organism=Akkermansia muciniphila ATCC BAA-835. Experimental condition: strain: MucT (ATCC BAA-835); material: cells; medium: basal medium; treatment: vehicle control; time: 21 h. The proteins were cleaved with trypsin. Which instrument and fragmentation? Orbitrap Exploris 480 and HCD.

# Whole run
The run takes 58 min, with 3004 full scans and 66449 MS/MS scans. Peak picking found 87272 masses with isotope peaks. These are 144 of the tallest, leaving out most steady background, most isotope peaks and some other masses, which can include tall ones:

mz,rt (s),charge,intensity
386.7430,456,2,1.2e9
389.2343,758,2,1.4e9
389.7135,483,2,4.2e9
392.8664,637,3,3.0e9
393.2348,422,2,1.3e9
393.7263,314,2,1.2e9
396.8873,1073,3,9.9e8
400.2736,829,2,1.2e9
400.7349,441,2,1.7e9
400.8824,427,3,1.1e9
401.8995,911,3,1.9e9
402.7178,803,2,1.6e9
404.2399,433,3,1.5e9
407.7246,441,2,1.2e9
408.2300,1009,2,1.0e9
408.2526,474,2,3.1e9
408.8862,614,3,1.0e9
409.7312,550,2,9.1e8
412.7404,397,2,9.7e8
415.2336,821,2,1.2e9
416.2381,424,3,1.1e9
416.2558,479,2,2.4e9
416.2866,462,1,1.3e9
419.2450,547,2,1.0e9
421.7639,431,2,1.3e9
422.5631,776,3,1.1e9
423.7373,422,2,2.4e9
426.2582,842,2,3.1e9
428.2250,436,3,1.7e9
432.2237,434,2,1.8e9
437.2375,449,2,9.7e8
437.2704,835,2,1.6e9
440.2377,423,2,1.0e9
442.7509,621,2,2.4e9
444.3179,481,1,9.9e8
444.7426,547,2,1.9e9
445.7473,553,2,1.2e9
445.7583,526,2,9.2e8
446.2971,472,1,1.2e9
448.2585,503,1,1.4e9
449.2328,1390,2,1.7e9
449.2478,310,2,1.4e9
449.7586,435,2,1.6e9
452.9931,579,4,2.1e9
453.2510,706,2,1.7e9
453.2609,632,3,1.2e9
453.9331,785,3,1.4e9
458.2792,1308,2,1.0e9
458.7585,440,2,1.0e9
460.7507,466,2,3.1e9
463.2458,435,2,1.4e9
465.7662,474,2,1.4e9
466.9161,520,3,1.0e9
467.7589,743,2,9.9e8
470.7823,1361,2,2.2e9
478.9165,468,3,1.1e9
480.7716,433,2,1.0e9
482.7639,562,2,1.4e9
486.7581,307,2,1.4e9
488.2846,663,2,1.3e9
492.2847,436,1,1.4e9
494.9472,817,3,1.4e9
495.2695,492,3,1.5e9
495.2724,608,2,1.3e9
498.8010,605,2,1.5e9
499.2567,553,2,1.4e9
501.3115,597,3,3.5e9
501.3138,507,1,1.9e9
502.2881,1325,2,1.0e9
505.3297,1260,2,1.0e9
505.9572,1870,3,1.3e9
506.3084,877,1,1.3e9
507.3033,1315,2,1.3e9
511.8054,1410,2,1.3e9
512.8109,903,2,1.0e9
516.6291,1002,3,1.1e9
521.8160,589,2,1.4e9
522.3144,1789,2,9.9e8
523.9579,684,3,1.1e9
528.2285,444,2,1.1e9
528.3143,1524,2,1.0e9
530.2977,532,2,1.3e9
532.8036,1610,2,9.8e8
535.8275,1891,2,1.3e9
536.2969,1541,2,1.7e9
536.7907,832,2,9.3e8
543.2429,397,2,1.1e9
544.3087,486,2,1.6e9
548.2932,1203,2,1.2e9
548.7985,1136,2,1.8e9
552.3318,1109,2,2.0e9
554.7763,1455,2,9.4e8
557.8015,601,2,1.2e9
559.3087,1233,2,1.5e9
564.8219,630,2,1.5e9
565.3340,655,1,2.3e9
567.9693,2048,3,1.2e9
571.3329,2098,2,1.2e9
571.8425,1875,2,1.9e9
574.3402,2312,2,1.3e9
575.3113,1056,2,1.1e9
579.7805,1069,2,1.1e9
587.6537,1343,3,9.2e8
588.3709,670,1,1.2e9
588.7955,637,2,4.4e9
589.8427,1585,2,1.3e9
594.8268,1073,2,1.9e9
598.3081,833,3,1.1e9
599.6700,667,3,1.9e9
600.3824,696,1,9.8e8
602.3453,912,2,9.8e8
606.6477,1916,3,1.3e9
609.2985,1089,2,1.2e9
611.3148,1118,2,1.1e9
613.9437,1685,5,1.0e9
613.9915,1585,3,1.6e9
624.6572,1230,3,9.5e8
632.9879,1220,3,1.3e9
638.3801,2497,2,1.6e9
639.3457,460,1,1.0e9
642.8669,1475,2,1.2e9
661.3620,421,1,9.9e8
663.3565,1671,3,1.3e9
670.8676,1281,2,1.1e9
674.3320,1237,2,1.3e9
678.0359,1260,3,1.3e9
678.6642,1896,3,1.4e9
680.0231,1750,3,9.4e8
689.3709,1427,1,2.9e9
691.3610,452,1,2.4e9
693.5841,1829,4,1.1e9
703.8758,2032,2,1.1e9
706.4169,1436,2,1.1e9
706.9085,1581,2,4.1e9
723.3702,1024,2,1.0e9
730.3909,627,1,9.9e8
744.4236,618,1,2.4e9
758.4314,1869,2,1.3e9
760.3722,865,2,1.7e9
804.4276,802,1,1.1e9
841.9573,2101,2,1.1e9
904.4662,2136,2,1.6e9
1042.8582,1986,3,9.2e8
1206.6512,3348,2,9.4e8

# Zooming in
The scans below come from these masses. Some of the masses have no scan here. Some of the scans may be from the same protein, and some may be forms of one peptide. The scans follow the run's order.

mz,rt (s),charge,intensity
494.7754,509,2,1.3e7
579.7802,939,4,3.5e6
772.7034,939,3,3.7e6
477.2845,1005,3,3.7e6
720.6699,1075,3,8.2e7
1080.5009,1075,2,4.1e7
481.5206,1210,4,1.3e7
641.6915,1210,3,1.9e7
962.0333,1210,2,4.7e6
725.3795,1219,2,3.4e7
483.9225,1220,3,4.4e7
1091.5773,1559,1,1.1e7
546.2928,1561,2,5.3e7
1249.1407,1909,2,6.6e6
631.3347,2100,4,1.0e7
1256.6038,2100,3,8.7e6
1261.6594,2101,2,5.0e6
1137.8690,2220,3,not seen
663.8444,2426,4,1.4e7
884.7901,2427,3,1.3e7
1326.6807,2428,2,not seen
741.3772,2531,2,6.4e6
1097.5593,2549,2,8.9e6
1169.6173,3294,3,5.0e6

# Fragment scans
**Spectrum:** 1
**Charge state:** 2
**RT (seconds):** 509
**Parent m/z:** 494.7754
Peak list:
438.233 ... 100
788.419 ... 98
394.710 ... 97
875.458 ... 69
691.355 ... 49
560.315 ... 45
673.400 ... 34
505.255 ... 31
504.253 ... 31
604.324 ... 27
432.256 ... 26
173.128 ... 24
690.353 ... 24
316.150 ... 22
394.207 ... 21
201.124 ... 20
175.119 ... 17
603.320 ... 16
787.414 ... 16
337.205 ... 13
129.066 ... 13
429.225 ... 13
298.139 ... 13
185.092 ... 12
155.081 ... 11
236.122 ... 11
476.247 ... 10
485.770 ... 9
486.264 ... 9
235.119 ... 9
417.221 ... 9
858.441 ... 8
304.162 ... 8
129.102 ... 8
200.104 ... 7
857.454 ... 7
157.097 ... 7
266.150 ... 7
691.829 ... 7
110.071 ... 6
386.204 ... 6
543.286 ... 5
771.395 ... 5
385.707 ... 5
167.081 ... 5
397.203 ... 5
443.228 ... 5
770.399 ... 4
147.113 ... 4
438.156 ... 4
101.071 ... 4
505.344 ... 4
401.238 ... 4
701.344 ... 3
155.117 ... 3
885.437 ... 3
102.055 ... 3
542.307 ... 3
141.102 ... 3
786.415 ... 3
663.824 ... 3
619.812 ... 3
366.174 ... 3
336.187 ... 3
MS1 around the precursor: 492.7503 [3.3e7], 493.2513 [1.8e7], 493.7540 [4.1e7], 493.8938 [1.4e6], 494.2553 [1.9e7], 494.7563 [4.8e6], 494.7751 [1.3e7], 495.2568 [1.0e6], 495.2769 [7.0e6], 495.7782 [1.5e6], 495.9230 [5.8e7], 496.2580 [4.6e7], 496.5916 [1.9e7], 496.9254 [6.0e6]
Peak annotations: y1 +R at 175.119; y2 +E at 304.162; y3 +K at 432.256; y4 +Q at 560.315; y5 +L at 673.400; y5++ at 337.205; y6 +D at 788.419; y7 +S at 875.458; y7++ at 438.233; b2 +LS at 201.124; b3 +D at 316.150; y4-H2O at 542.307; y4-NH3 at 543.286; y6-NH3 at 771.395; y6-H2O++ at 385.707; y6-NH3++ at 386.204; y7-H2O at 857.454; y7-H2O++ at 429.225; b3-H2O at 298.139; a2 at 173.128; parent-H2O++ at 485.770; parent-NH3++ at 486.264; Imm-Q at 101.071; Imm-E at 102.055
Top candidate: LSDLQKER [high, 99%]
Further peaks fit a co-eluting peptide: AGAPSVSGNAR (2+), giving b2 at 129.066; b3 at 200.104; y4 at 417.221; y5 at 504.253; y6 at 603.320; y7 at 690.353; y9 at 858.441

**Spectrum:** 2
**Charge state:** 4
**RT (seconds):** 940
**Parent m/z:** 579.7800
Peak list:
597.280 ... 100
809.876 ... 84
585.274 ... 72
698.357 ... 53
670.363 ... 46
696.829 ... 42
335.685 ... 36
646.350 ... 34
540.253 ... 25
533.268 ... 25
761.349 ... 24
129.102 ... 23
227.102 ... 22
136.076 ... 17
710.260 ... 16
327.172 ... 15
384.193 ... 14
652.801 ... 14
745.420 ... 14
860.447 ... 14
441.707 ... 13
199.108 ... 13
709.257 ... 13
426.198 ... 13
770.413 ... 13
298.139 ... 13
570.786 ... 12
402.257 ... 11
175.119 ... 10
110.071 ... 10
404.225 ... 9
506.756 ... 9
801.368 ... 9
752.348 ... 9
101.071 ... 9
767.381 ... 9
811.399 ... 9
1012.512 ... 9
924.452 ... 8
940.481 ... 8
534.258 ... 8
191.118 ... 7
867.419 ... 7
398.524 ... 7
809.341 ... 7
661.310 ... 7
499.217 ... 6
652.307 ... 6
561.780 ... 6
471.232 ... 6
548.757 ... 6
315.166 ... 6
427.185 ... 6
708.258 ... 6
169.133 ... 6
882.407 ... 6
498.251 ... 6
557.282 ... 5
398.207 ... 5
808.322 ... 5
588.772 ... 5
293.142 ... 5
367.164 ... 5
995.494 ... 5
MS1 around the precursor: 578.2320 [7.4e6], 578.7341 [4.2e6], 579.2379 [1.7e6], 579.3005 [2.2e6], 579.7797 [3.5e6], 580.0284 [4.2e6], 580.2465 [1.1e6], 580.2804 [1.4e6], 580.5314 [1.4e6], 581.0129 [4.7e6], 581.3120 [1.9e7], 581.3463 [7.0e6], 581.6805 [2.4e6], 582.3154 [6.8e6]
Peak annotations: y1 +R at 175.119; y3 +AR at 402.257; y6 +SYD at 767.381; y6++ at 384.193; y7 +D at 882.407; y7++ at 441.707; y8++ +D at 499.217; y9++ +V at 548.757; y10++ +P at 597.280; y10+++ at 398.524; y11++ +Q at 661.310; y12++ +A at 696.829; y13++ +E at 761.349; y14++ +P at 809.876; y14+++ at 540.253; b5 at 471.232; b6 +N at 585.274; b6++ at 293.142; b7 +I at 698.357; b8++ +P at 398.207; b9 +E at 924.452; b10 +A at 995.494; b10++ at 498.251; y10-NH3++ at 588.772; y11-H2O++ at 652.307; y11-NH3++ at 652.801; y13-H2O++ at 752.348; y14-NH3++ at 801.368; a2 at 101.071; a6 at 557.282; a7 at 670.363; internal PE-CO at 199.108; internal PE at 227.102; internal PEA at 298.139; internal PEAQ at 426.198; internal PVDD at 427.185; Imm-Y at 136.076
Top candidate: AGRGENIPEAQPVDDSYDARR [high, 99%]

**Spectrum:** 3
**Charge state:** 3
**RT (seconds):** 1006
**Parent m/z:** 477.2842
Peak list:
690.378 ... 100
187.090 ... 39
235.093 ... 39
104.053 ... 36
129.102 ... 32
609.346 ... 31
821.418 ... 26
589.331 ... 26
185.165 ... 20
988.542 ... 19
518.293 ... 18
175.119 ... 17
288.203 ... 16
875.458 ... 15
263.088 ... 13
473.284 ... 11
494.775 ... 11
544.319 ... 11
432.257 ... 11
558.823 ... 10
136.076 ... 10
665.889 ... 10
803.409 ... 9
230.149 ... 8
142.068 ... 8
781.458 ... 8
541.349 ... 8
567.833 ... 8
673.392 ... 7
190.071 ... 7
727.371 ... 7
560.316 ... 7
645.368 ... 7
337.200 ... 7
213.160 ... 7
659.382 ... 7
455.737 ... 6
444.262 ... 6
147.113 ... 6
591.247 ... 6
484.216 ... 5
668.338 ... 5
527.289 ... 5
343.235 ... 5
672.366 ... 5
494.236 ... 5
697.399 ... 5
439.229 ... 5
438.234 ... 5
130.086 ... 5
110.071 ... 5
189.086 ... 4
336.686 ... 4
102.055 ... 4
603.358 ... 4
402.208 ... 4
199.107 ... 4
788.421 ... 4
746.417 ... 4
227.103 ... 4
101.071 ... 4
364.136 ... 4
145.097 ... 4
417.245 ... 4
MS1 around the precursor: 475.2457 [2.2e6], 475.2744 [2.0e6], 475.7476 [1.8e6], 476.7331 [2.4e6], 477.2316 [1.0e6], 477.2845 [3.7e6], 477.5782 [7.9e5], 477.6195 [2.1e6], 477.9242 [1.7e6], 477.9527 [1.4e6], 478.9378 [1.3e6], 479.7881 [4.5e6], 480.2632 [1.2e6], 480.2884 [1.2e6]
Relative to scan 1, this peptide measures about 441.29 Da heavier. The peaks in common include that scan's y1, y3, y4, y5++, y6, y7 and y7++.
Peak annotations: y1 +R at 175.119; y3 +KE at 432.257; y4 +Q at 560.316; y5++ +L at 337.200; y6 +D at 788.421; y7 +S at 875.458; y7++ at 438.234; y8 +L at 988.542; y8++ at 494.775; y9++ +K at 558.823; y10++ +T at 609.346; y11++ +L at 665.889; y11+++ at 444.262; b2 +VL at 213.160; a2 at 185.165; internal LTK at 343.235; Imm-Q at 101.071; Imm-E at 102.055
Top candidate: VLTKLSDLQKER [high, 99%]
Further peaks fit a co-eluting peptide: MMTATEIR (2+), giving b2 at 263.088; y2 at 288.203; b3 at 364.136; y3 at 417.245; y4 at 518.293; y5 at 589.331; y6 at 690.378; y7 at 821.418

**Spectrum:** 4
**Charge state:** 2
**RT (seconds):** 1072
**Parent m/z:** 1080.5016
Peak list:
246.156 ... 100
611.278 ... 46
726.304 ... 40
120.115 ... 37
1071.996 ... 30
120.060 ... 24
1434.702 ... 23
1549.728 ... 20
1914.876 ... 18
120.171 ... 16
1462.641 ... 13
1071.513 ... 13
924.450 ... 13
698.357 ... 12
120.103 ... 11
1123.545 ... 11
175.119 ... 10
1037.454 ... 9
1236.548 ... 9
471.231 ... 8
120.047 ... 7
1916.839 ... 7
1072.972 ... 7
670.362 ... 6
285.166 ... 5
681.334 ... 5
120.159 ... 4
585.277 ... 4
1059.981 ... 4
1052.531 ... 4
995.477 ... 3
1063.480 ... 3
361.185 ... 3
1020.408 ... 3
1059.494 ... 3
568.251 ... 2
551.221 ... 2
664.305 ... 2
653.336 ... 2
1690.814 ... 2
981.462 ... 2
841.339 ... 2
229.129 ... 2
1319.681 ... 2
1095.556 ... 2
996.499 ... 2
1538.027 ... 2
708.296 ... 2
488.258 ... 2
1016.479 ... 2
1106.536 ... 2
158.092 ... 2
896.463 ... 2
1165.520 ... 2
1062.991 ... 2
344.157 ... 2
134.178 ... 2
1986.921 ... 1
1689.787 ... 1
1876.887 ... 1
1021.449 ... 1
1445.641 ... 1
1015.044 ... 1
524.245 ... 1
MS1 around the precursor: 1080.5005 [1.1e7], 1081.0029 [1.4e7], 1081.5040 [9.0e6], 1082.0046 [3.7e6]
Relative to scan 2, this peptide measures about 156.10 Da lighter. The peaks in common include scan 2's b5, b6, b7, b9, b10 and y1. Shifted by that mass: that scan's y3 to 246.156 (y2 here), y6 to 611.278 (y5 here), y7 to 726.304 (y6 here).
Peak annotations: y1 +R at 175.119; y2 +A at 246.156; y3 +D at 361.185; y4 +Y at 524.245; y5 +S at 611.278; y6 +D at 726.304; y7 +D at 841.339; y9 +PV at 1037.454; y10 +Q at 1165.520; y11 +A at 1236.548; y13 +PE at 1462.641; y15 +NI at 1689.787; y18++ +RGE at 1016.479; b3 +AGR at 285.166; b5 +GE at 471.231; b6 +N at 585.277; b7 +I at 698.357; b9 +PE at 924.450; b10 +A at 995.477; b11 +Q at 1123.545; b13 +PV at 1319.681; b14 +D at 1434.702; b15 +D at 1549.728; b18 +SYD at 1914.876; y1-NH3 at 158.092; y2-NH3 at 229.129; y3-NH3 at 344.157; y6-H2O at 708.296; y9-NH3 at 1020.408; y13-NH3 at 1445.641; b6-NH3 at 568.251; b7-NH3 at 681.334; b11-NH3 at 1106.536; a7 at 670.362; a9 at 896.463; a11 at 1095.556; parent-H2O++ at 1071.513; parent-NH3++ at 1071.996
Top candidate: AGRGENIPEAQPVDDSYDAR [high, 99%]

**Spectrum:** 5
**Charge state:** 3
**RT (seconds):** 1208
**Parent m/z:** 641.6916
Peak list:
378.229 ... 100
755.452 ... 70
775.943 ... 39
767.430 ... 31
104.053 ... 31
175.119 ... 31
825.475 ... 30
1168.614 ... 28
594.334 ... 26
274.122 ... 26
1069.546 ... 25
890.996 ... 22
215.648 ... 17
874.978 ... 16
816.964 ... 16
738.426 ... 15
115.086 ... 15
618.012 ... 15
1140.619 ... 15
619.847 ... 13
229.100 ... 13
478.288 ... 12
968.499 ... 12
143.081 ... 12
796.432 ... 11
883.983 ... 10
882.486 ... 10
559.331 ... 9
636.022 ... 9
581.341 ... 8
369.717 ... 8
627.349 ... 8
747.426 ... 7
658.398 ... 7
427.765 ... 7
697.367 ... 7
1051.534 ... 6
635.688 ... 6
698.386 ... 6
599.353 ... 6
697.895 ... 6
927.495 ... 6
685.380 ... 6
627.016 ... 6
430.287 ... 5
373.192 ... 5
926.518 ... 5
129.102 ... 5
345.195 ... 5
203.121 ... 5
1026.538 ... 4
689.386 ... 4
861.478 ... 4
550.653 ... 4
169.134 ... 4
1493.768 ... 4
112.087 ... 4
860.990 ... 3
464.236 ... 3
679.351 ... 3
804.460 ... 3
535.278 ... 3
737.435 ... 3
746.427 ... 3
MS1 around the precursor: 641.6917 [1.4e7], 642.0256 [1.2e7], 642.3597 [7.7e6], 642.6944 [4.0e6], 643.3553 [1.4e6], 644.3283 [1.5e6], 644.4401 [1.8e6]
Peak annotations: y1 +R at 175.119; y3 +VR at 430.287; y3++ at 215.648; y4 +E at 559.331; y5 +V at 658.398; y6 +P at 755.452; y6++ at 378.229; y7++ +V at 427.765; y8++ +T at 478.288; y11++ +PGE at 619.847; y12++ +R at 697.895; y13++ +V at 747.426; y14++ +G at 775.943; y15++ +V at 825.475; y15+++ at 550.653; y16++ +M at 890.996; y16+++ at 594.334; y17++ +A at 926.518; y17+++ at 618.012; b2 +AA at 143.081; b3 +M at 274.122; b4 +V at 373.192; b7 +GVR at 685.380; b10 +PGE at 968.499; b11 +T at 1069.546; b11++ at 535.278; b12 +V at 1168.614; b15 +PVE at 1493.768; b17++ +VR at 874.978; y6-H2O at 737.435; y6-NH3 at 738.426; y6-NH3++ at 369.717; y12-NH3++ at 689.386; y14-NH3++ at 767.430; y15-NH3++ at 816.964; y16-NH3++ at 882.486; b11-H2O at 1051.534; a2 at 115.086; a4 at 345.195; a12 at 1140.619; parent-H2O+++ at 635.688; parent-NH3+++ at 636.022; internal PVEVR at 581.341; Imm-M at 104.053; Imm-R-NH3 at 112.087
Top candidate: AAMVGVRPGETVPVEVRR [high, 99%]

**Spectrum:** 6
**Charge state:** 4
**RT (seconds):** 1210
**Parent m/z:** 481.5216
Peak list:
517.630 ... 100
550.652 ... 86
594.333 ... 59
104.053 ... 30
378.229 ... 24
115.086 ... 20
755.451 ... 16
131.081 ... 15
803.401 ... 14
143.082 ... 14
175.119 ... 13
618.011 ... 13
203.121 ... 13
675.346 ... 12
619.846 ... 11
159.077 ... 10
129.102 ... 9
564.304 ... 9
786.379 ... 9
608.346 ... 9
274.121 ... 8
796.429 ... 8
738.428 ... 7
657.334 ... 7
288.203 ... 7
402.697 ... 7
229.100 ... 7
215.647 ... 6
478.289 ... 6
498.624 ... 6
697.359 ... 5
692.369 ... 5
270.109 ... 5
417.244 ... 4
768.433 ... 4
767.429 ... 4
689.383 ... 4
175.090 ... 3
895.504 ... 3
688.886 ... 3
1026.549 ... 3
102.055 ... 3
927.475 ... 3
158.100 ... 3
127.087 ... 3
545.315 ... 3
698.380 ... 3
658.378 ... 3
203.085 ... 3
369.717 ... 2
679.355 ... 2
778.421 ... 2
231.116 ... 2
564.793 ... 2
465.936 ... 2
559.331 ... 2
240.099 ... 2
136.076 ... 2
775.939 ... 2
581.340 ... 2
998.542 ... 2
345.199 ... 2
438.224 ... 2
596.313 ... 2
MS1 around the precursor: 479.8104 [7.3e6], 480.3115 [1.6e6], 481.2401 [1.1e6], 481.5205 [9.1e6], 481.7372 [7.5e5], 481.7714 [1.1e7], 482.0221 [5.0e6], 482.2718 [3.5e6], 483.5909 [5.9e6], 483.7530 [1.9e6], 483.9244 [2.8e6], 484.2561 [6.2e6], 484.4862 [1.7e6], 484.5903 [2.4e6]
Same neutral mass as scan 5, in a different charge state and at about the same time. The peaks in common include that scan's y6, y6++, y8++, y11++, y14++, y15+++, y16+++ and y17+++.
Peak annotations: y1 +R at 175.119; y3++ +VR at 215.647; y4 +E at 559.331; y6 +PV at 755.451; y6++ at 378.229; y8++ +TV at 478.289; y11++ +PGE at 619.846; y13+++ +VR at 498.624; y14++ +G at 775.939; y14+++ at 517.630; y15+++ +V at 550.652; y16+++ +M at 594.333; y17+++ +A at 618.011; b2 +AA at 143.082; b3 +M at 274.121; y6-NH3 at 738.428; y6-NH3++ at 369.717; y12-H2O++ at 688.886; y12-NH3++ at 689.383; y14-NH3++ at 767.429; a2 at 115.086; internal AM-CO at 175.090; internal AM at 203.085; internal MV-CO at 203.121; internal MV at 231.116; internal PVEVR at 581.340; Imm-E at 102.055; Imm-M at 104.053
Top candidate: AAMVGVRPGETVPVEVRR [high, 99%]

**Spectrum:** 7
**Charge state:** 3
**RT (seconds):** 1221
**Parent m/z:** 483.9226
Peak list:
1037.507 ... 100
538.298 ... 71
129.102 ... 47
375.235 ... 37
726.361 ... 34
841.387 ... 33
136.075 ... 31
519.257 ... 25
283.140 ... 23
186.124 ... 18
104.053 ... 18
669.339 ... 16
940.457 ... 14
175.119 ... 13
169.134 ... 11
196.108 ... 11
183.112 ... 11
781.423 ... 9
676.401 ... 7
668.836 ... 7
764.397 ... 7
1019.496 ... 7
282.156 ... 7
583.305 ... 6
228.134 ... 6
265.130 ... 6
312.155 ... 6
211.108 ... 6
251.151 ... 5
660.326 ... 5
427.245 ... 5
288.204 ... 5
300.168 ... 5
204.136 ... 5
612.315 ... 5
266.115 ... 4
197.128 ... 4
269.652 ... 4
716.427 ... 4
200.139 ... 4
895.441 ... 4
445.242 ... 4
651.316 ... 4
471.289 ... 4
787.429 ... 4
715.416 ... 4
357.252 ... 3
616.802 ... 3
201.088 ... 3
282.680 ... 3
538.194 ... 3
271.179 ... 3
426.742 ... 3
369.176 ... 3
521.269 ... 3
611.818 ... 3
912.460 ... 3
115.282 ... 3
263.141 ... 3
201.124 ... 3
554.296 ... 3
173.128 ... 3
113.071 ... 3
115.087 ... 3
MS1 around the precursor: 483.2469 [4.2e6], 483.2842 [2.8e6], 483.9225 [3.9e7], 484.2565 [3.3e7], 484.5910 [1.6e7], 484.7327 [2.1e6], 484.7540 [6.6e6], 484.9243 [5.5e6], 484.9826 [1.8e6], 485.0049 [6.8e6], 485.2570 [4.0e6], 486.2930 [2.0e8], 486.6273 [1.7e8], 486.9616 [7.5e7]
Peak annotations: y1 +R at 175.119; y2 +I at 288.204; y3 +S at 375.235; y4 +Y at 538.298; y4++ at 269.652; y5 +M at 669.339; y6 +G at 726.361; y7 +D at 841.387; y8 +V at 940.457; y9 +P at 1037.507; y9++ at 519.257; y10++ +K at 583.305; y11++ +G at 611.818; y12++ +N at 668.836; b2 +LN at 228.134; b8 at 781.423; b9 +M at 912.460; y2-NH3 at 271.179; y4-NH3 at 521.269; y9-H2O at 1019.496; y12-NH3++ at 660.326; b2-NH3 at 211.108; b8-NH3 at 764.397; b9-NH3 at 895.441; a2 at 200.139; internal PV-CO at 169.134; internal SI-CO at 173.128; internal SI-H2O at 183.112; internal GK at 186.124; internal PV at 197.128; internal SI at 201.124; internal NGK at 300.168; internal PVD at 312.155; internal PVDG at 369.176; Imm-M at 104.053; Imm-Y at 136.075; y11++ M+1 at 612.315
Top candidate: LNGKPVDGMYSIR [high, 99%]

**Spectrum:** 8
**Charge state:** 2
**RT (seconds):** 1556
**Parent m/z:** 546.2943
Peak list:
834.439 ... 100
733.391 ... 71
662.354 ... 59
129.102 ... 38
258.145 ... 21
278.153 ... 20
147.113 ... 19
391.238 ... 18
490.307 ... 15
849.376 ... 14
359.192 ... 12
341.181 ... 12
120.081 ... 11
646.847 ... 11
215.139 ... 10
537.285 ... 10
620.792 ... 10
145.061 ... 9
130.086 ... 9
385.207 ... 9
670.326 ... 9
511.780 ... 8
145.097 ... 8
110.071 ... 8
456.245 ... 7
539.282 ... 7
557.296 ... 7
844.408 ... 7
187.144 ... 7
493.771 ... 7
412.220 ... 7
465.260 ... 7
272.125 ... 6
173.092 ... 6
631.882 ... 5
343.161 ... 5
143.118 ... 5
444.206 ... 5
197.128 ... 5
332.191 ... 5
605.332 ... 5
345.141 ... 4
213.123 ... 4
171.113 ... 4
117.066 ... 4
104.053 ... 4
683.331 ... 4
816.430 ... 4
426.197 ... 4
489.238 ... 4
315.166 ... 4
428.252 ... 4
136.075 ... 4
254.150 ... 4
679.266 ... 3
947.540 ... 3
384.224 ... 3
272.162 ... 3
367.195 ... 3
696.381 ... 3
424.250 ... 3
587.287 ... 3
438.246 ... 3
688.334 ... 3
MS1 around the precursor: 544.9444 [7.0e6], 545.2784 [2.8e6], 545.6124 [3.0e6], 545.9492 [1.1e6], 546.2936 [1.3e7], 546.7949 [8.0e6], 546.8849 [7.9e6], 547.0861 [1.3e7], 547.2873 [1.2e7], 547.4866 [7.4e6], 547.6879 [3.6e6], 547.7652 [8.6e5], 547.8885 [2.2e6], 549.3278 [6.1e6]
Peak annotations: y1 +K at 147.113; y2 +M at 278.153; y3 +L at 391.238; y4 +V at 490.307; y5 +D at 605.332; y6 +G at 662.354; y7 +A at 733.391; y7++ at 367.195; y8 +T at 834.439; b2 +SG at 145.061; b3 +L at 258.145; b4 +T at 359.192; y1-H2O at 129.102; y1-NH3 at 130.086; y8-H2O at 816.430; y9-H2O++ at 465.260; y10-H2O++ at 493.771; b4-H2O at 341.181; b5-H2O at 412.220; b8-H2O at 683.331; a2 at 117.066; parent-H2O++ at 537.285; internal GL-CO at 143.118; internal TA-CO at 145.097; internal GL at 171.113; internal TA at 173.092; internal LT-CO at 187.144; internal LT-H2O at 197.128; internal LT at 215.139; internal GLT-H2O at 254.150; internal GDV at 272.125; internal GLT at 272.162; internal AGDV at 343.161; internal TAGD at 345.141; internal GDVL at 385.207; Imm-M at 104.053
Top candidate: SGLTAGDVLMK [high, 99%]

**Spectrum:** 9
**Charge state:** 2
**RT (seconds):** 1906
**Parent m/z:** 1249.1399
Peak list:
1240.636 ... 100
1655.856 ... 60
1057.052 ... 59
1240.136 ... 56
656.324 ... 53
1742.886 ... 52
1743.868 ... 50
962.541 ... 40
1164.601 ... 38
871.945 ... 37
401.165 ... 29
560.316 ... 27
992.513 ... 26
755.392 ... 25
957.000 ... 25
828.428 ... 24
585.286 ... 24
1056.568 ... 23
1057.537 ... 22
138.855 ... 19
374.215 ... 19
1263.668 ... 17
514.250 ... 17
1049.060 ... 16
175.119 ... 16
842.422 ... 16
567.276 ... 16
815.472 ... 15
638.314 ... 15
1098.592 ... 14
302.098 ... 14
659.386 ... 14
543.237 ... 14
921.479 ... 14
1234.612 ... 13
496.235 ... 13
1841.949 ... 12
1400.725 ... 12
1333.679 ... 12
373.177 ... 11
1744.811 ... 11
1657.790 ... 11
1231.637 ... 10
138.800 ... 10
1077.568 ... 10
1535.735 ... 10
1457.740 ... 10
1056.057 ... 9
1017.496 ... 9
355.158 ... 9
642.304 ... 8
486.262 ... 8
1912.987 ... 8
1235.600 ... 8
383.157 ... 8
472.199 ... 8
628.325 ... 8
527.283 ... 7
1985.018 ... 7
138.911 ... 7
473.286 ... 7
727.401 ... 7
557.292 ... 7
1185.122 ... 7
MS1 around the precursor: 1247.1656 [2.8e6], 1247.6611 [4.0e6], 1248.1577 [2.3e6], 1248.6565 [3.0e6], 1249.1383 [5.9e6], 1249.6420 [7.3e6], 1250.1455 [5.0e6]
Peak annotations: y1 +R at 175.119; y3 +AQ at 374.215; y4 +V at 473.286; y5 +S at 560.316; y6 +V at 659.386; y8 +GV at 815.472; y9 +F at 962.541; y10 +D at 1077.568; y11 +S at 1164.601; y12 +V at 1263.668; y13 +H at 1400.725; y14 +G at 1457.740; y16 +PT at 1655.856; y16++ at 828.428; y17 +S at 1742.886; y17++ at 871.945; y18 +V at 1841.949; y18++ at 921.479; y19 +A at 1912.987; y19++ at 957.000; y20++ +A at 992.513; y21++ +I at 1049.060; y22++ +V at 1098.592; b3 +EGD at 302.098; b4 +V at 401.165; b5 +I at 514.250; b6 +A at 585.286; b7 +A at 656.324; b8 +V at 755.392; b9 +S at 842.422; b13 at 1234.612; b14 +V at 1333.679; b16 +SD at 1535.735; b4-H2O at 383.157; b5-H2O at 496.235; b6-H2O at 567.276; b7-H2O at 638.314; a6 at 557.292; a8 at 727.401; parent-H2O++ at 1240.136; parent-NH3++ at 1240.636
Top candidate: EGDVIAAVSPTGHVSDFGVVSVAQR [high, 99%]

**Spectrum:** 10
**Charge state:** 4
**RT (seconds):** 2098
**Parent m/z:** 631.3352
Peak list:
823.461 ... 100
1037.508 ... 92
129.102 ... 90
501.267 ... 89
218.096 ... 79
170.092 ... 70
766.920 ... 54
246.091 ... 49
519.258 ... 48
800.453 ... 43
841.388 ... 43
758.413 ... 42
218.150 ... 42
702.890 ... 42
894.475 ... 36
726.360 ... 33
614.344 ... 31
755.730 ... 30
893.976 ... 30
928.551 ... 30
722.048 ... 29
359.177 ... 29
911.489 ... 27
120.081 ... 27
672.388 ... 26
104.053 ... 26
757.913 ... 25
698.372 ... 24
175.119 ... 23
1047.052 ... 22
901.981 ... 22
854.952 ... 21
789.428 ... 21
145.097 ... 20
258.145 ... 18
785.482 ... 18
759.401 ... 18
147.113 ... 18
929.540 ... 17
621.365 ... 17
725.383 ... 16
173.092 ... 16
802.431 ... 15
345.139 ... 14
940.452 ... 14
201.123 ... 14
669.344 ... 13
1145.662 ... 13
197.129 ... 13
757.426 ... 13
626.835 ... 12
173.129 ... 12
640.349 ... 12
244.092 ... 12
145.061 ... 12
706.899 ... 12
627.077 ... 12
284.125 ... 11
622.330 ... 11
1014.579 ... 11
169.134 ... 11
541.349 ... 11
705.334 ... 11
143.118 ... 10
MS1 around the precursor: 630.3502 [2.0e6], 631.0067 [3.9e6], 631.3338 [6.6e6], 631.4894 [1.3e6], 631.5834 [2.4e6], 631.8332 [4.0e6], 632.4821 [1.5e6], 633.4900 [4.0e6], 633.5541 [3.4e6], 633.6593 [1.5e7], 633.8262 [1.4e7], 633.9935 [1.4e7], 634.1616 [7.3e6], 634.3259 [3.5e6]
Compared with scan 7, this peptide measures about 1072.57 Da heavier. The peaks in common include that scan's y1, y5, y6, y7, y8, y9 and y9++.
Peak annotations: y1 +R at 175.119; y5 at 669.344; y6 +G at 726.360; y7 +D at 841.388; y8 +V at 940.452; y9 +P at 1037.508; y9++ at 519.258; y13++ at 725.383; y14++ +K at 789.428; y15++ +M at 854.952; y16++ +L at 911.489; y19++ +GDV at 1047.052; y19+++ at 698.372; y20+++ +A at 722.048; y21+++ +T at 755.730; b2 +SG at 145.061; b3 +L at 258.145; parent-H2O++++ at 626.835; parent-NH3++++ at 627.077; internal AGD at 244.092; internal TAGD at 345.139; Imm-M at 104.053
Top candidate: SGLTAGDVLMKLNGKPVDGMYSIR [high, 99%]

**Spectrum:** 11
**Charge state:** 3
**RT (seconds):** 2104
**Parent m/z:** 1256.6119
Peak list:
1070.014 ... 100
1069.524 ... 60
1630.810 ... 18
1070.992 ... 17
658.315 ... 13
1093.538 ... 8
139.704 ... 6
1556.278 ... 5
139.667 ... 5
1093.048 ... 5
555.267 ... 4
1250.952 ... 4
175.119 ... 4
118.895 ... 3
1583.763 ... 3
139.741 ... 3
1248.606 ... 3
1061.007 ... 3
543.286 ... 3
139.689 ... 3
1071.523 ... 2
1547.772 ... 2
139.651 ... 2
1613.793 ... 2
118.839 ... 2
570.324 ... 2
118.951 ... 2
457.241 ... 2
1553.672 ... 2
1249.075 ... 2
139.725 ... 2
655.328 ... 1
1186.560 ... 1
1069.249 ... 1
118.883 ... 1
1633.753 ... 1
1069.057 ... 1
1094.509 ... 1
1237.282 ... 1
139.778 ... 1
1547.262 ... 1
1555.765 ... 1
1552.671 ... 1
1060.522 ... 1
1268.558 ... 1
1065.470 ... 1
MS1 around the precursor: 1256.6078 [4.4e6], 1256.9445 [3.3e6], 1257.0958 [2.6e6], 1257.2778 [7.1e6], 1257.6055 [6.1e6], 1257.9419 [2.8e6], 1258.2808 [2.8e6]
Peak annotations: y1 +R at 175.119; y7 at 655.328; y17 at 1583.763; y21++ at 1069.524; y30++ at 1555.765; b5 at 543.286; b6 +D at 658.315; b15 at 1630.810; b19++ at 1093.048; y12-NH3 at 1093.538; y21-H2O++ at 1060.522; y21-NH3++ at 1061.007; y30-NH3++ at 1547.262; b15-NH3 at 1613.793; parent-NH3+++ at 1250.952; internal DPRW at 555.267; y30-NH3++ M+1 at 1547.772
Top candidate: SLRADDQPYLGIVSDPRWDGEGVMIGGVEAGSGAHR [low, 60%]

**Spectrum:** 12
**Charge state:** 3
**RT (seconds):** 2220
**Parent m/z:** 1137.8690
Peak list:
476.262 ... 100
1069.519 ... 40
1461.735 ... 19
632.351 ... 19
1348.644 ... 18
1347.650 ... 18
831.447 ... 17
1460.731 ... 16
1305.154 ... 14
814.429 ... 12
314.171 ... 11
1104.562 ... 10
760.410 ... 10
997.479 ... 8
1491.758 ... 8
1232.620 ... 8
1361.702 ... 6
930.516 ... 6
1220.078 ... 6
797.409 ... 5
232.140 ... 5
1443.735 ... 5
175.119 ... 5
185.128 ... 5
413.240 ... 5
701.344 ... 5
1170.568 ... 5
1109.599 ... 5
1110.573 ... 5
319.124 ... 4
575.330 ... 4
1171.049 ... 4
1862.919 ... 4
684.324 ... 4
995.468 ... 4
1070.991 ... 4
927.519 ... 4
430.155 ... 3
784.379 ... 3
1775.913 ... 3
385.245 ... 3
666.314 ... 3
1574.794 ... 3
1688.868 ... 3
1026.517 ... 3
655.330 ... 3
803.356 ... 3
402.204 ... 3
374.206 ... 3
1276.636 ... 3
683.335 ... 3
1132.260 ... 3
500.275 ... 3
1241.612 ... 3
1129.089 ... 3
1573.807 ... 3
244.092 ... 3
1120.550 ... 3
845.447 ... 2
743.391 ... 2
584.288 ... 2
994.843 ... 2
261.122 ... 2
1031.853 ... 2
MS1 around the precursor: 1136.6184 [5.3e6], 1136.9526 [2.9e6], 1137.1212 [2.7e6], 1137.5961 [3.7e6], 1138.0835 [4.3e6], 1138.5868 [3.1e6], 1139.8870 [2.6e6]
Peak annotations: y1 +R at 175.119; y6 at 584.288; y7 +A at 655.330; y8 +E at 784.379; y11 +GGV at 997.479; y12 +I at 1110.573; y13 +M at 1241.612; y21++ at 1069.519; y24++ +VSD at 1220.078; y25++ +I at 1276.636; y26++ +G at 1305.154; y29++ +PYL at 1491.758; b4 at 430.155; b7 +PYL at 803.356; internal GEG at 244.092; internal PYL at 374.206
Top candidate: ADDQPYLGIVSDPRWDGEGVMIGGVEAGSGAHR [fairly high, 90%]

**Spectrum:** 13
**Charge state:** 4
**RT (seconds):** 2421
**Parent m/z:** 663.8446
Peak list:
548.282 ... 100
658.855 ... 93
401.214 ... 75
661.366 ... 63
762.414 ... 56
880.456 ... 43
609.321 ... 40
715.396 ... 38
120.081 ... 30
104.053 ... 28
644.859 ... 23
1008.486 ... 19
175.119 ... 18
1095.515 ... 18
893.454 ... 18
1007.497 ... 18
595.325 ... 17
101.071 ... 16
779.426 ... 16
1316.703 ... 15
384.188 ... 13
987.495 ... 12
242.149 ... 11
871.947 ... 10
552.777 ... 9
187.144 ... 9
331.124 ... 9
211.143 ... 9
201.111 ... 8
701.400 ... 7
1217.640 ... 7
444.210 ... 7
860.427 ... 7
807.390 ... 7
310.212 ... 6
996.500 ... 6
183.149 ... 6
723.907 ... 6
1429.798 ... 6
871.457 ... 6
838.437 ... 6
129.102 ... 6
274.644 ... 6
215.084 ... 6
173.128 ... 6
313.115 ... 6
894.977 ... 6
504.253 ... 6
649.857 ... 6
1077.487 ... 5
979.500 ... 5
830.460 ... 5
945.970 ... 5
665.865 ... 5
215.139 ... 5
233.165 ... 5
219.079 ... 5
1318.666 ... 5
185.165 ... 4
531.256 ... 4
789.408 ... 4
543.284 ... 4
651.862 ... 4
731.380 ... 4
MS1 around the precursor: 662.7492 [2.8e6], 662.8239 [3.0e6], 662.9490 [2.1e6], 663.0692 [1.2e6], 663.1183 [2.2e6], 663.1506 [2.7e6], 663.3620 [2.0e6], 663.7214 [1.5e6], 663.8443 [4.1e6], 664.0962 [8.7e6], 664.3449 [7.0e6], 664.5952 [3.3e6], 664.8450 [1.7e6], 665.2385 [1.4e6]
Peak annotations: y1 +R at 175.119; y3 +PE at 401.214; y3++ at 201.111; y4 +F at 548.282; y4++ at 274.644; y5 +L at 661.366; y6 +T at 762.414; y7 +M at 893.454; y8 +D at 1008.486; y9 +S at 1095.515; b2 +MS at 219.079; b6 at 731.380; b7 +E at 860.427; b8 +F at 1007.497; b8++ at 504.253; b9++ +P at 552.777; b10 +L at 1217.640; b10++ at 609.321; b11 +V at 1316.703; b11++ at 658.855; b12 +I at 1429.798; b12++ at 715.396; b13++ +Q at 779.426; b15++ +SD at 880.456; b16++ +M at 945.970; b17++ +T at 996.500; y3-NH3 at 384.188; y4-NH3 at 531.256; b15-H2O++ at 871.457; b15-NH3++ at 871.947; b17-H2O++ at 987.495; a8 at 979.500; internal PL-CO at 183.149; internal TL-CO at 187.144; internal PL at 211.143; internal TL at 215.139; internal IQ at 242.149; internal PLV at 310.212; internal QSD-H2O at 313.115; internal QSD at 331.124; internal IQSD at 444.210; Imm-Q at 101.071; Imm-M at 104.053; Imm-F at 120.081
Top candidate: MSLKRDEFPLVIQSDMTLFPER [high, 99%]

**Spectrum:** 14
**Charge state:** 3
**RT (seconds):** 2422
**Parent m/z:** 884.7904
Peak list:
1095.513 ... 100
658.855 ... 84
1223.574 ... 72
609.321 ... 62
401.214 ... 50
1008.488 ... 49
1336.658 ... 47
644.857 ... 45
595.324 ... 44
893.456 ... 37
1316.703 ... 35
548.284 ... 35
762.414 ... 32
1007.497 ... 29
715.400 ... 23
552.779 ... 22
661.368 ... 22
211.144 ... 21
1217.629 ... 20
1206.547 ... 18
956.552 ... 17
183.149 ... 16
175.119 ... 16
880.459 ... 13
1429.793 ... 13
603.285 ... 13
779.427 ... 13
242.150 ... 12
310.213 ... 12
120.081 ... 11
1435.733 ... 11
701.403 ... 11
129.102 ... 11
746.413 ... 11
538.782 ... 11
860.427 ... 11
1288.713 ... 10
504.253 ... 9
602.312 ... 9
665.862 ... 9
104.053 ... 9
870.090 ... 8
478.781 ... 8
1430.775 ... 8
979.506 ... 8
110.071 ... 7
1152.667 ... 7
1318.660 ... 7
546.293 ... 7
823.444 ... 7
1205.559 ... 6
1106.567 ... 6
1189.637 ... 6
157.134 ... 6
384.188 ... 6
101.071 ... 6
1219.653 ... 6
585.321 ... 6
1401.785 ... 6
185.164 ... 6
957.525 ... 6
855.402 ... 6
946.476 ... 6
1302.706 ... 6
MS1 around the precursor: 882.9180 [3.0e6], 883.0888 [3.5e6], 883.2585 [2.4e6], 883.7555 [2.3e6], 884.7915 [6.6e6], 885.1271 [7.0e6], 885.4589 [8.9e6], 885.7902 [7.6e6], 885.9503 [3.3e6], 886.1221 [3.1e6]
The same neutral mass as scan 13, at another charge and at about the same time. The peaks in common include scan 13's y1, y3, y4, y5, y6, y7, y8 and y9.
Peak annotations: y1 +R at 175.119; y3 +PE at 401.214; y4 +F at 548.284; y5 +L at 661.368; y6 +T at 762.414; y7 +M at 893.456; y8 +D at 1008.488; y9 +S at 1095.513; y10 +Q at 1223.574; y11 +I at 1336.658; y12 +V at 1435.733; b7 at 860.427; b8 +F at 1007.497; b8++ at 504.253; b9++ +P at 552.779; b10 +L at 1217.629; b10++ at 609.321; b11 +V at 1316.703; b11++ at 658.855; b12 +I at 1429.793; b12++ at 715.400; b13++ +Q at 779.427; b15++ +SD at 880.459; y3-NH3 at 384.188; y10-H2O at 1205.559; y10-NH3 at 1206.547; y10-H2O++ at 603.285; a8 at 979.506; a10 at 1189.637; a11 at 1288.713; a12 at 1401.785; internal PL-CO at 183.149; internal PL at 211.144; internal IQ at 242.150; internal PLV at 310.213; Imm-Q at 101.071; Imm-M at 104.053; Imm-F at 120.081
Top candidate: MSLKRDEFPLVIQSDMTLFPER [high, 99%]

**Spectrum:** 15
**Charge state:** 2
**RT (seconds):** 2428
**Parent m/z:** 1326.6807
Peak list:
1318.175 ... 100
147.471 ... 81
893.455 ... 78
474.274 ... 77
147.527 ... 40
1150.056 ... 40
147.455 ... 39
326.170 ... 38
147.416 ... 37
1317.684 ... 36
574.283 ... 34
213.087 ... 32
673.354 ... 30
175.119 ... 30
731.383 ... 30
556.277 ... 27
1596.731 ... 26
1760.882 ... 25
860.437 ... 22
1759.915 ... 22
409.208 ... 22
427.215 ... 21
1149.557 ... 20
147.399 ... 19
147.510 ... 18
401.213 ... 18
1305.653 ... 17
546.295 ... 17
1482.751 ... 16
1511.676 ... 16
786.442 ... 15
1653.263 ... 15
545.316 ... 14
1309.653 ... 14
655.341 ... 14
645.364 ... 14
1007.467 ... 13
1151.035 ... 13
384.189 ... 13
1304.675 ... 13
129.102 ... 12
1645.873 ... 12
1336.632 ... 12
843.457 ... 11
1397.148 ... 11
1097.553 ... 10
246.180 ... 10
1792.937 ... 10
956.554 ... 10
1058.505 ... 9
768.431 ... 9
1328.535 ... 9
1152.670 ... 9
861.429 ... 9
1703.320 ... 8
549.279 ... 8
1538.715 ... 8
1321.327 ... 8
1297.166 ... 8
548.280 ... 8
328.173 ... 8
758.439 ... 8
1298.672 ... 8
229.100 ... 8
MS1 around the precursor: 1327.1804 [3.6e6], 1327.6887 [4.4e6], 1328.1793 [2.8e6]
The same neutral mass as scan 13, in a different charge state and at about the same time. The peaks in common include scan 13's b6, b7, y1, y3, y4 and y7.
Peak annotations: y1 +R at 175.119; y3 +PE at 401.213; y4 +F at 548.280; y7 +MTL at 893.455; y11 at 1336.632; y14 +PLV at 1645.873; y15 +F at 1792.937; b6 at 731.383; b7 +E at 860.437; b15 at 1759.915; y3-NH3 at 384.189; b11-H2O at 1298.672; parent-H2O++ at 1317.684; parent-NH3++ at 1318.175
Top candidate: MSLKRDEFPLVIQSDMTLFPER [fairly high, 90%]

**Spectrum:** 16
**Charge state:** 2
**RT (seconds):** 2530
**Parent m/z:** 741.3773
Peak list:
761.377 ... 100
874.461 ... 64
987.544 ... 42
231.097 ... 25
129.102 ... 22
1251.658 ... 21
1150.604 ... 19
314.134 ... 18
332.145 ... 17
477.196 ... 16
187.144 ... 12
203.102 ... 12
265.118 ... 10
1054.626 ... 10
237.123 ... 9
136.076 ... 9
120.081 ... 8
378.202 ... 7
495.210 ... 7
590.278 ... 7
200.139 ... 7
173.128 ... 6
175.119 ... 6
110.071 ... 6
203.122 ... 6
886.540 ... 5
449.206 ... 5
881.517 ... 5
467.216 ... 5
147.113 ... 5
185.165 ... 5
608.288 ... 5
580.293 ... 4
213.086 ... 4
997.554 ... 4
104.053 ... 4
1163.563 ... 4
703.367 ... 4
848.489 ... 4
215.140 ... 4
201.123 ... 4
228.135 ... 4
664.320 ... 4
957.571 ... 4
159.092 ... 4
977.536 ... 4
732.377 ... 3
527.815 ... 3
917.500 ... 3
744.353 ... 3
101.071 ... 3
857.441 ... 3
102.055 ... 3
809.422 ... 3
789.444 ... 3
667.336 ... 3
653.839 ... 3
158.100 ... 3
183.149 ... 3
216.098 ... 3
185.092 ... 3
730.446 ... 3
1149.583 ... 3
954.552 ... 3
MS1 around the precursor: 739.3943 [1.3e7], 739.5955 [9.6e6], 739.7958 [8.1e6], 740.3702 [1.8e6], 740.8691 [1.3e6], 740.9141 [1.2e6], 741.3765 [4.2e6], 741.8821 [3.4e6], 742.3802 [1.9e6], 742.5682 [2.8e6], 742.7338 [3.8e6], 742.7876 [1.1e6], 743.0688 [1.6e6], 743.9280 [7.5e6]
Peak annotations: y1 +R at 175.119; y5 at 664.320; y6 +P at 761.377; y7 +L at 874.461; y8 +I at 987.544; y9 +Y at 1150.604; y10 +T at 1251.658; b2 +TE at 231.097; b3 +T at 332.145; b4 +Y at 495.210; b5 +I at 608.288; y6-NH3 at 744.353; y7-NH3 at 857.441; b2-H2O at 213.086; b3-H2O at 314.134; b4-H2O at 477.196; b5-H2O at 590.278; b6-H2O at 703.367; a2 at 203.102; a4 at 467.216; parent-H2O++ at 732.377; internal PS at 185.092; internal TY-CO at 237.123; internal TY at 265.118; internal TYI at 378.202; Imm-E at 102.055; Imm-Y at 136.076; Imm-W at 159.092
Top candidate: TETYILPSWICR [high, 99%]

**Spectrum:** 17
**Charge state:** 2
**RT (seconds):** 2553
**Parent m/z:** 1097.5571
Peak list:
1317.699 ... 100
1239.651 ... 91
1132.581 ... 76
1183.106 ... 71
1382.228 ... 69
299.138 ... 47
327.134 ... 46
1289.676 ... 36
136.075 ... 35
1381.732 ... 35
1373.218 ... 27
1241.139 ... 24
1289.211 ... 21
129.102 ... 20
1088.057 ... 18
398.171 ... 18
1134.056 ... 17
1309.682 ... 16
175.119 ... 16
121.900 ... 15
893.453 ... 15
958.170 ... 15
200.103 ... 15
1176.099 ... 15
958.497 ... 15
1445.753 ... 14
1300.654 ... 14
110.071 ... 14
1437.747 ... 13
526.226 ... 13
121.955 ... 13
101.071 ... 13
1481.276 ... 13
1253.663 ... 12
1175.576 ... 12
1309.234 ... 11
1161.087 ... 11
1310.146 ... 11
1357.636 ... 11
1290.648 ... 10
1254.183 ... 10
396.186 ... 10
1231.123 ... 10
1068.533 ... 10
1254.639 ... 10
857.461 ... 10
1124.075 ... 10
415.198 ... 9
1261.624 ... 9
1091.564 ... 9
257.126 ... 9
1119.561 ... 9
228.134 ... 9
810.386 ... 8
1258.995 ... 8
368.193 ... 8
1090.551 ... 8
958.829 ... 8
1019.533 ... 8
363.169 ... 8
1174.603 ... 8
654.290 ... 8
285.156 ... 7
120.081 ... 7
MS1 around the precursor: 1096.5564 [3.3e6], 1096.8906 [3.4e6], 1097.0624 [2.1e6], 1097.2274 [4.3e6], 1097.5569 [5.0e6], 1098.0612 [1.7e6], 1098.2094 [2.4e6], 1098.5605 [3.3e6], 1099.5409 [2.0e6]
Peak annotations: y1 +R at 175.119; y7 at 893.453; b7 at 857.461; b11 at 1300.654; parent-H2O++ at 1088.057; Imm-Q at 101.071; Imm-F at 120.081
Top candidate: RDEFPLVIQSDMTLFPER picked at isotope +1 [very low, 35%]

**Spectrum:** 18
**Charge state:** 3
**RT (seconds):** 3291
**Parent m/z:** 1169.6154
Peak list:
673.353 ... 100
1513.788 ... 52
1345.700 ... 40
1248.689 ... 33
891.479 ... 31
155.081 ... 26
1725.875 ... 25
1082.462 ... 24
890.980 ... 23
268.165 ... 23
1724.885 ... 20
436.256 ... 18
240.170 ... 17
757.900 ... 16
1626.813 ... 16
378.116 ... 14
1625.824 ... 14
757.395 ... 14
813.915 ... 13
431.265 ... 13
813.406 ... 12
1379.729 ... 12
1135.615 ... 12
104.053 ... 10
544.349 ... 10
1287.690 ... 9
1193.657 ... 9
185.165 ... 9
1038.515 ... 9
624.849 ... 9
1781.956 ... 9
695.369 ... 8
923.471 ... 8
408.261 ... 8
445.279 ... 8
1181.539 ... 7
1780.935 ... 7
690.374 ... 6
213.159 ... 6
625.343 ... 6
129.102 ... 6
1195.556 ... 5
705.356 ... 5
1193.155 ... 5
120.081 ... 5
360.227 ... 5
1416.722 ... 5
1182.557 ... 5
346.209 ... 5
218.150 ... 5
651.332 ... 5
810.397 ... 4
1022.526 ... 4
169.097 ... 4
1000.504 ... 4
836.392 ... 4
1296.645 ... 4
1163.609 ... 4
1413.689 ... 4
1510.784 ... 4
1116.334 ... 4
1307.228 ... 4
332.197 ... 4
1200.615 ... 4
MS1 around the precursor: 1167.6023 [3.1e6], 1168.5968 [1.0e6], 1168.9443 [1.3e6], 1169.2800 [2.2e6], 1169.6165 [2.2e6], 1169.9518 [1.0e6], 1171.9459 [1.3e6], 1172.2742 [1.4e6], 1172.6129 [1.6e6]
Peak annotations: y2 +AK at 218.150; y3 +Q at 346.209; y4 +V at 445.279; y6 +SY at 695.369; y7 +D at 810.397; y8 +L at 923.471; y9 +D at 1038.515; y12 +PPI at 1345.700; y12++ at 673.353; y13 +A at 1416.722; y14 +P at 1513.788; y14++ at 757.395; y17 +PGL at 1780.935; y17++ at 890.980; b2 +VL at 213.159; b3 +F at 360.227; b4 +A at 431.265; b5 +L at 544.349; b9 at 1022.526; b10 +L at 1135.615; b11 +L at 1248.689; b11++ at 624.849; b12 +M at 1379.729; b12++ at 690.374; b13 +M at 1510.784; b14 +D at 1625.824; b14++ at 813.406; b15 +V at 1724.885; y1-H2O at 129.102; a2 at 185.165; internal PG at 155.081; internal PA at 169.097; internal PGL at 268.165; internal LFA at 332.197; internal MMD at 378.116; internal PGLPA at 436.256; internal PPIDLD at 651.332; internal PEHDLL at 705.356; Imm-M at 104.053; Imm-F at 120.081; y14++ M+1 at 757.900; b14++ M+1 at 813.915; y17++ M+1 at 891.479; b15 M+1 at 1725.875
Top candidate: VLFALPEHDLLMMDVPGLPAPPIDLDSYVQAK picked at isotope +2 [high, 99%]

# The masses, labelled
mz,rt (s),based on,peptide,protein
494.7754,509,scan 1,LSDLQKER,PDZ/DHR/GLGF domain protein (B2ULX5)
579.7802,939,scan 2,AGRGENIPEAQPVDDSYDARR,PDZ/DHR/GLGF domain protein (B2ULX5)
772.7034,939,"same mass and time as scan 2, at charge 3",AGRGENIPEAQPVDDSYDARR,PDZ/DHR/GLGF domain protein (B2ULX5)
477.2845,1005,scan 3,VLTKLSDLQKER,PDZ/DHR/GLGF domain protein (B2ULX5)
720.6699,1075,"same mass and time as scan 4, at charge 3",AGRGENIPEAQPVDDSYDAR,PDZ/DHR/GLGF domain protein (B2ULX5)
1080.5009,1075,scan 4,AGRGENIPEAQPVDDSYDAR,PDZ/DHR/GLGF domain protein (B2ULX5)
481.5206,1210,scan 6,AAMVGVRPGETVPVEVRR,PDZ/DHR/GLGF domain protein (B2ULX5)
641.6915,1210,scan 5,AAMVGVRPGETVPVEVRR,PDZ/DHR/GLGF domain protein (B2ULX5)
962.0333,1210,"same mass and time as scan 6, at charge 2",AAMVGVRPGETVPVEVRR,PDZ/DHR/GLGF domain protein (B2ULX5)
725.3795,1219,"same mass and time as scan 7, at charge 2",LNGKPVDGMYSIR,PDZ/DHR/GLGF domain protein (B2ULX5)
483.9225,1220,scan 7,LNGKPVDGMYSIR,PDZ/DHR/GLGF domain protein (B2ULX5)
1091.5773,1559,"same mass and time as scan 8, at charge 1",SGLTAGDVLMK,PDZ/DHR/GLGF domain protein (B2ULX5)
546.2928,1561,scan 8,SGLTAGDVLMK,PDZ/DHR/GLGF domain protein (B2ULX5)
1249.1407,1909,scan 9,EGDVIAAVSPTGHVSDFGVVSVAQR,PDZ/DHR/GLGF domain protein (B2ULX5)
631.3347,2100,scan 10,SGLTAGDVLMKLNGKPVDGMYSIR,PDZ/DHR/GLGF domain protein (B2ULX5)
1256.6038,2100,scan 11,SLRADDQPYLGIVSDPRWDGEGVMIGGVEAGSGAHR (uncertain),"PDZ/DHR/GLGF domain protein (B2ULX5), if the peptide is right"
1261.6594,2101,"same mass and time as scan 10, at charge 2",SGLTAGDVLMKLNGKPVDGMYSIR,PDZ/DHR/GLGF domain protein (B2ULX5)
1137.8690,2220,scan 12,ADDQPYLGIVSDPRWDGEGVMIGGVEAGSGAHR,PDZ/DHR/GLGF domain protein (B2ULX5)
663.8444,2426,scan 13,MSLKRDEFPLVIQSDMTLFPER,PDZ/DHR/GLGF domain protein (B2ULX5)
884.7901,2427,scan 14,MSLKRDEFPLVIQSDMTLFPER,PDZ/DHR/GLGF domain protein (B2ULX5)
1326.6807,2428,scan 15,MSLKRDEFPLVIQSDMTLFPER,PDZ/DHR/GLGF domain protein (B2ULX5)
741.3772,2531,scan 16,TETYILPSWICR,PDZ/DHR/GLGF domain protein (B2ULX5)
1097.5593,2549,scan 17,RDEFPLVIQSDMTLFPER picked at isotope +1 (only a guess),"PDZ/DHR/GLGF domain protein (B2ULX5), if the peptide is right"
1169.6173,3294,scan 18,VLFALPEHDLLMMDVPGLPAPPIDLDSYVQAK picked at isotope +2,PDZ/DHR/GLGF domain protein (B2ULX5)

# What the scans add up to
- Scans 1, 2, 3, 4, 5, 6, 7, 8, 9, 10, 12, 13, 14, 15, 16 and 18: 13 peptides of PDZ/DHR/GLGF domain protein (Amuc_0175, B2ULX5). These scans cover residues 81-92, 109-165, 169-243, 278-299, 322-333 and 348-368 of its 390 residues. Scans 11 and 17 may belong here too.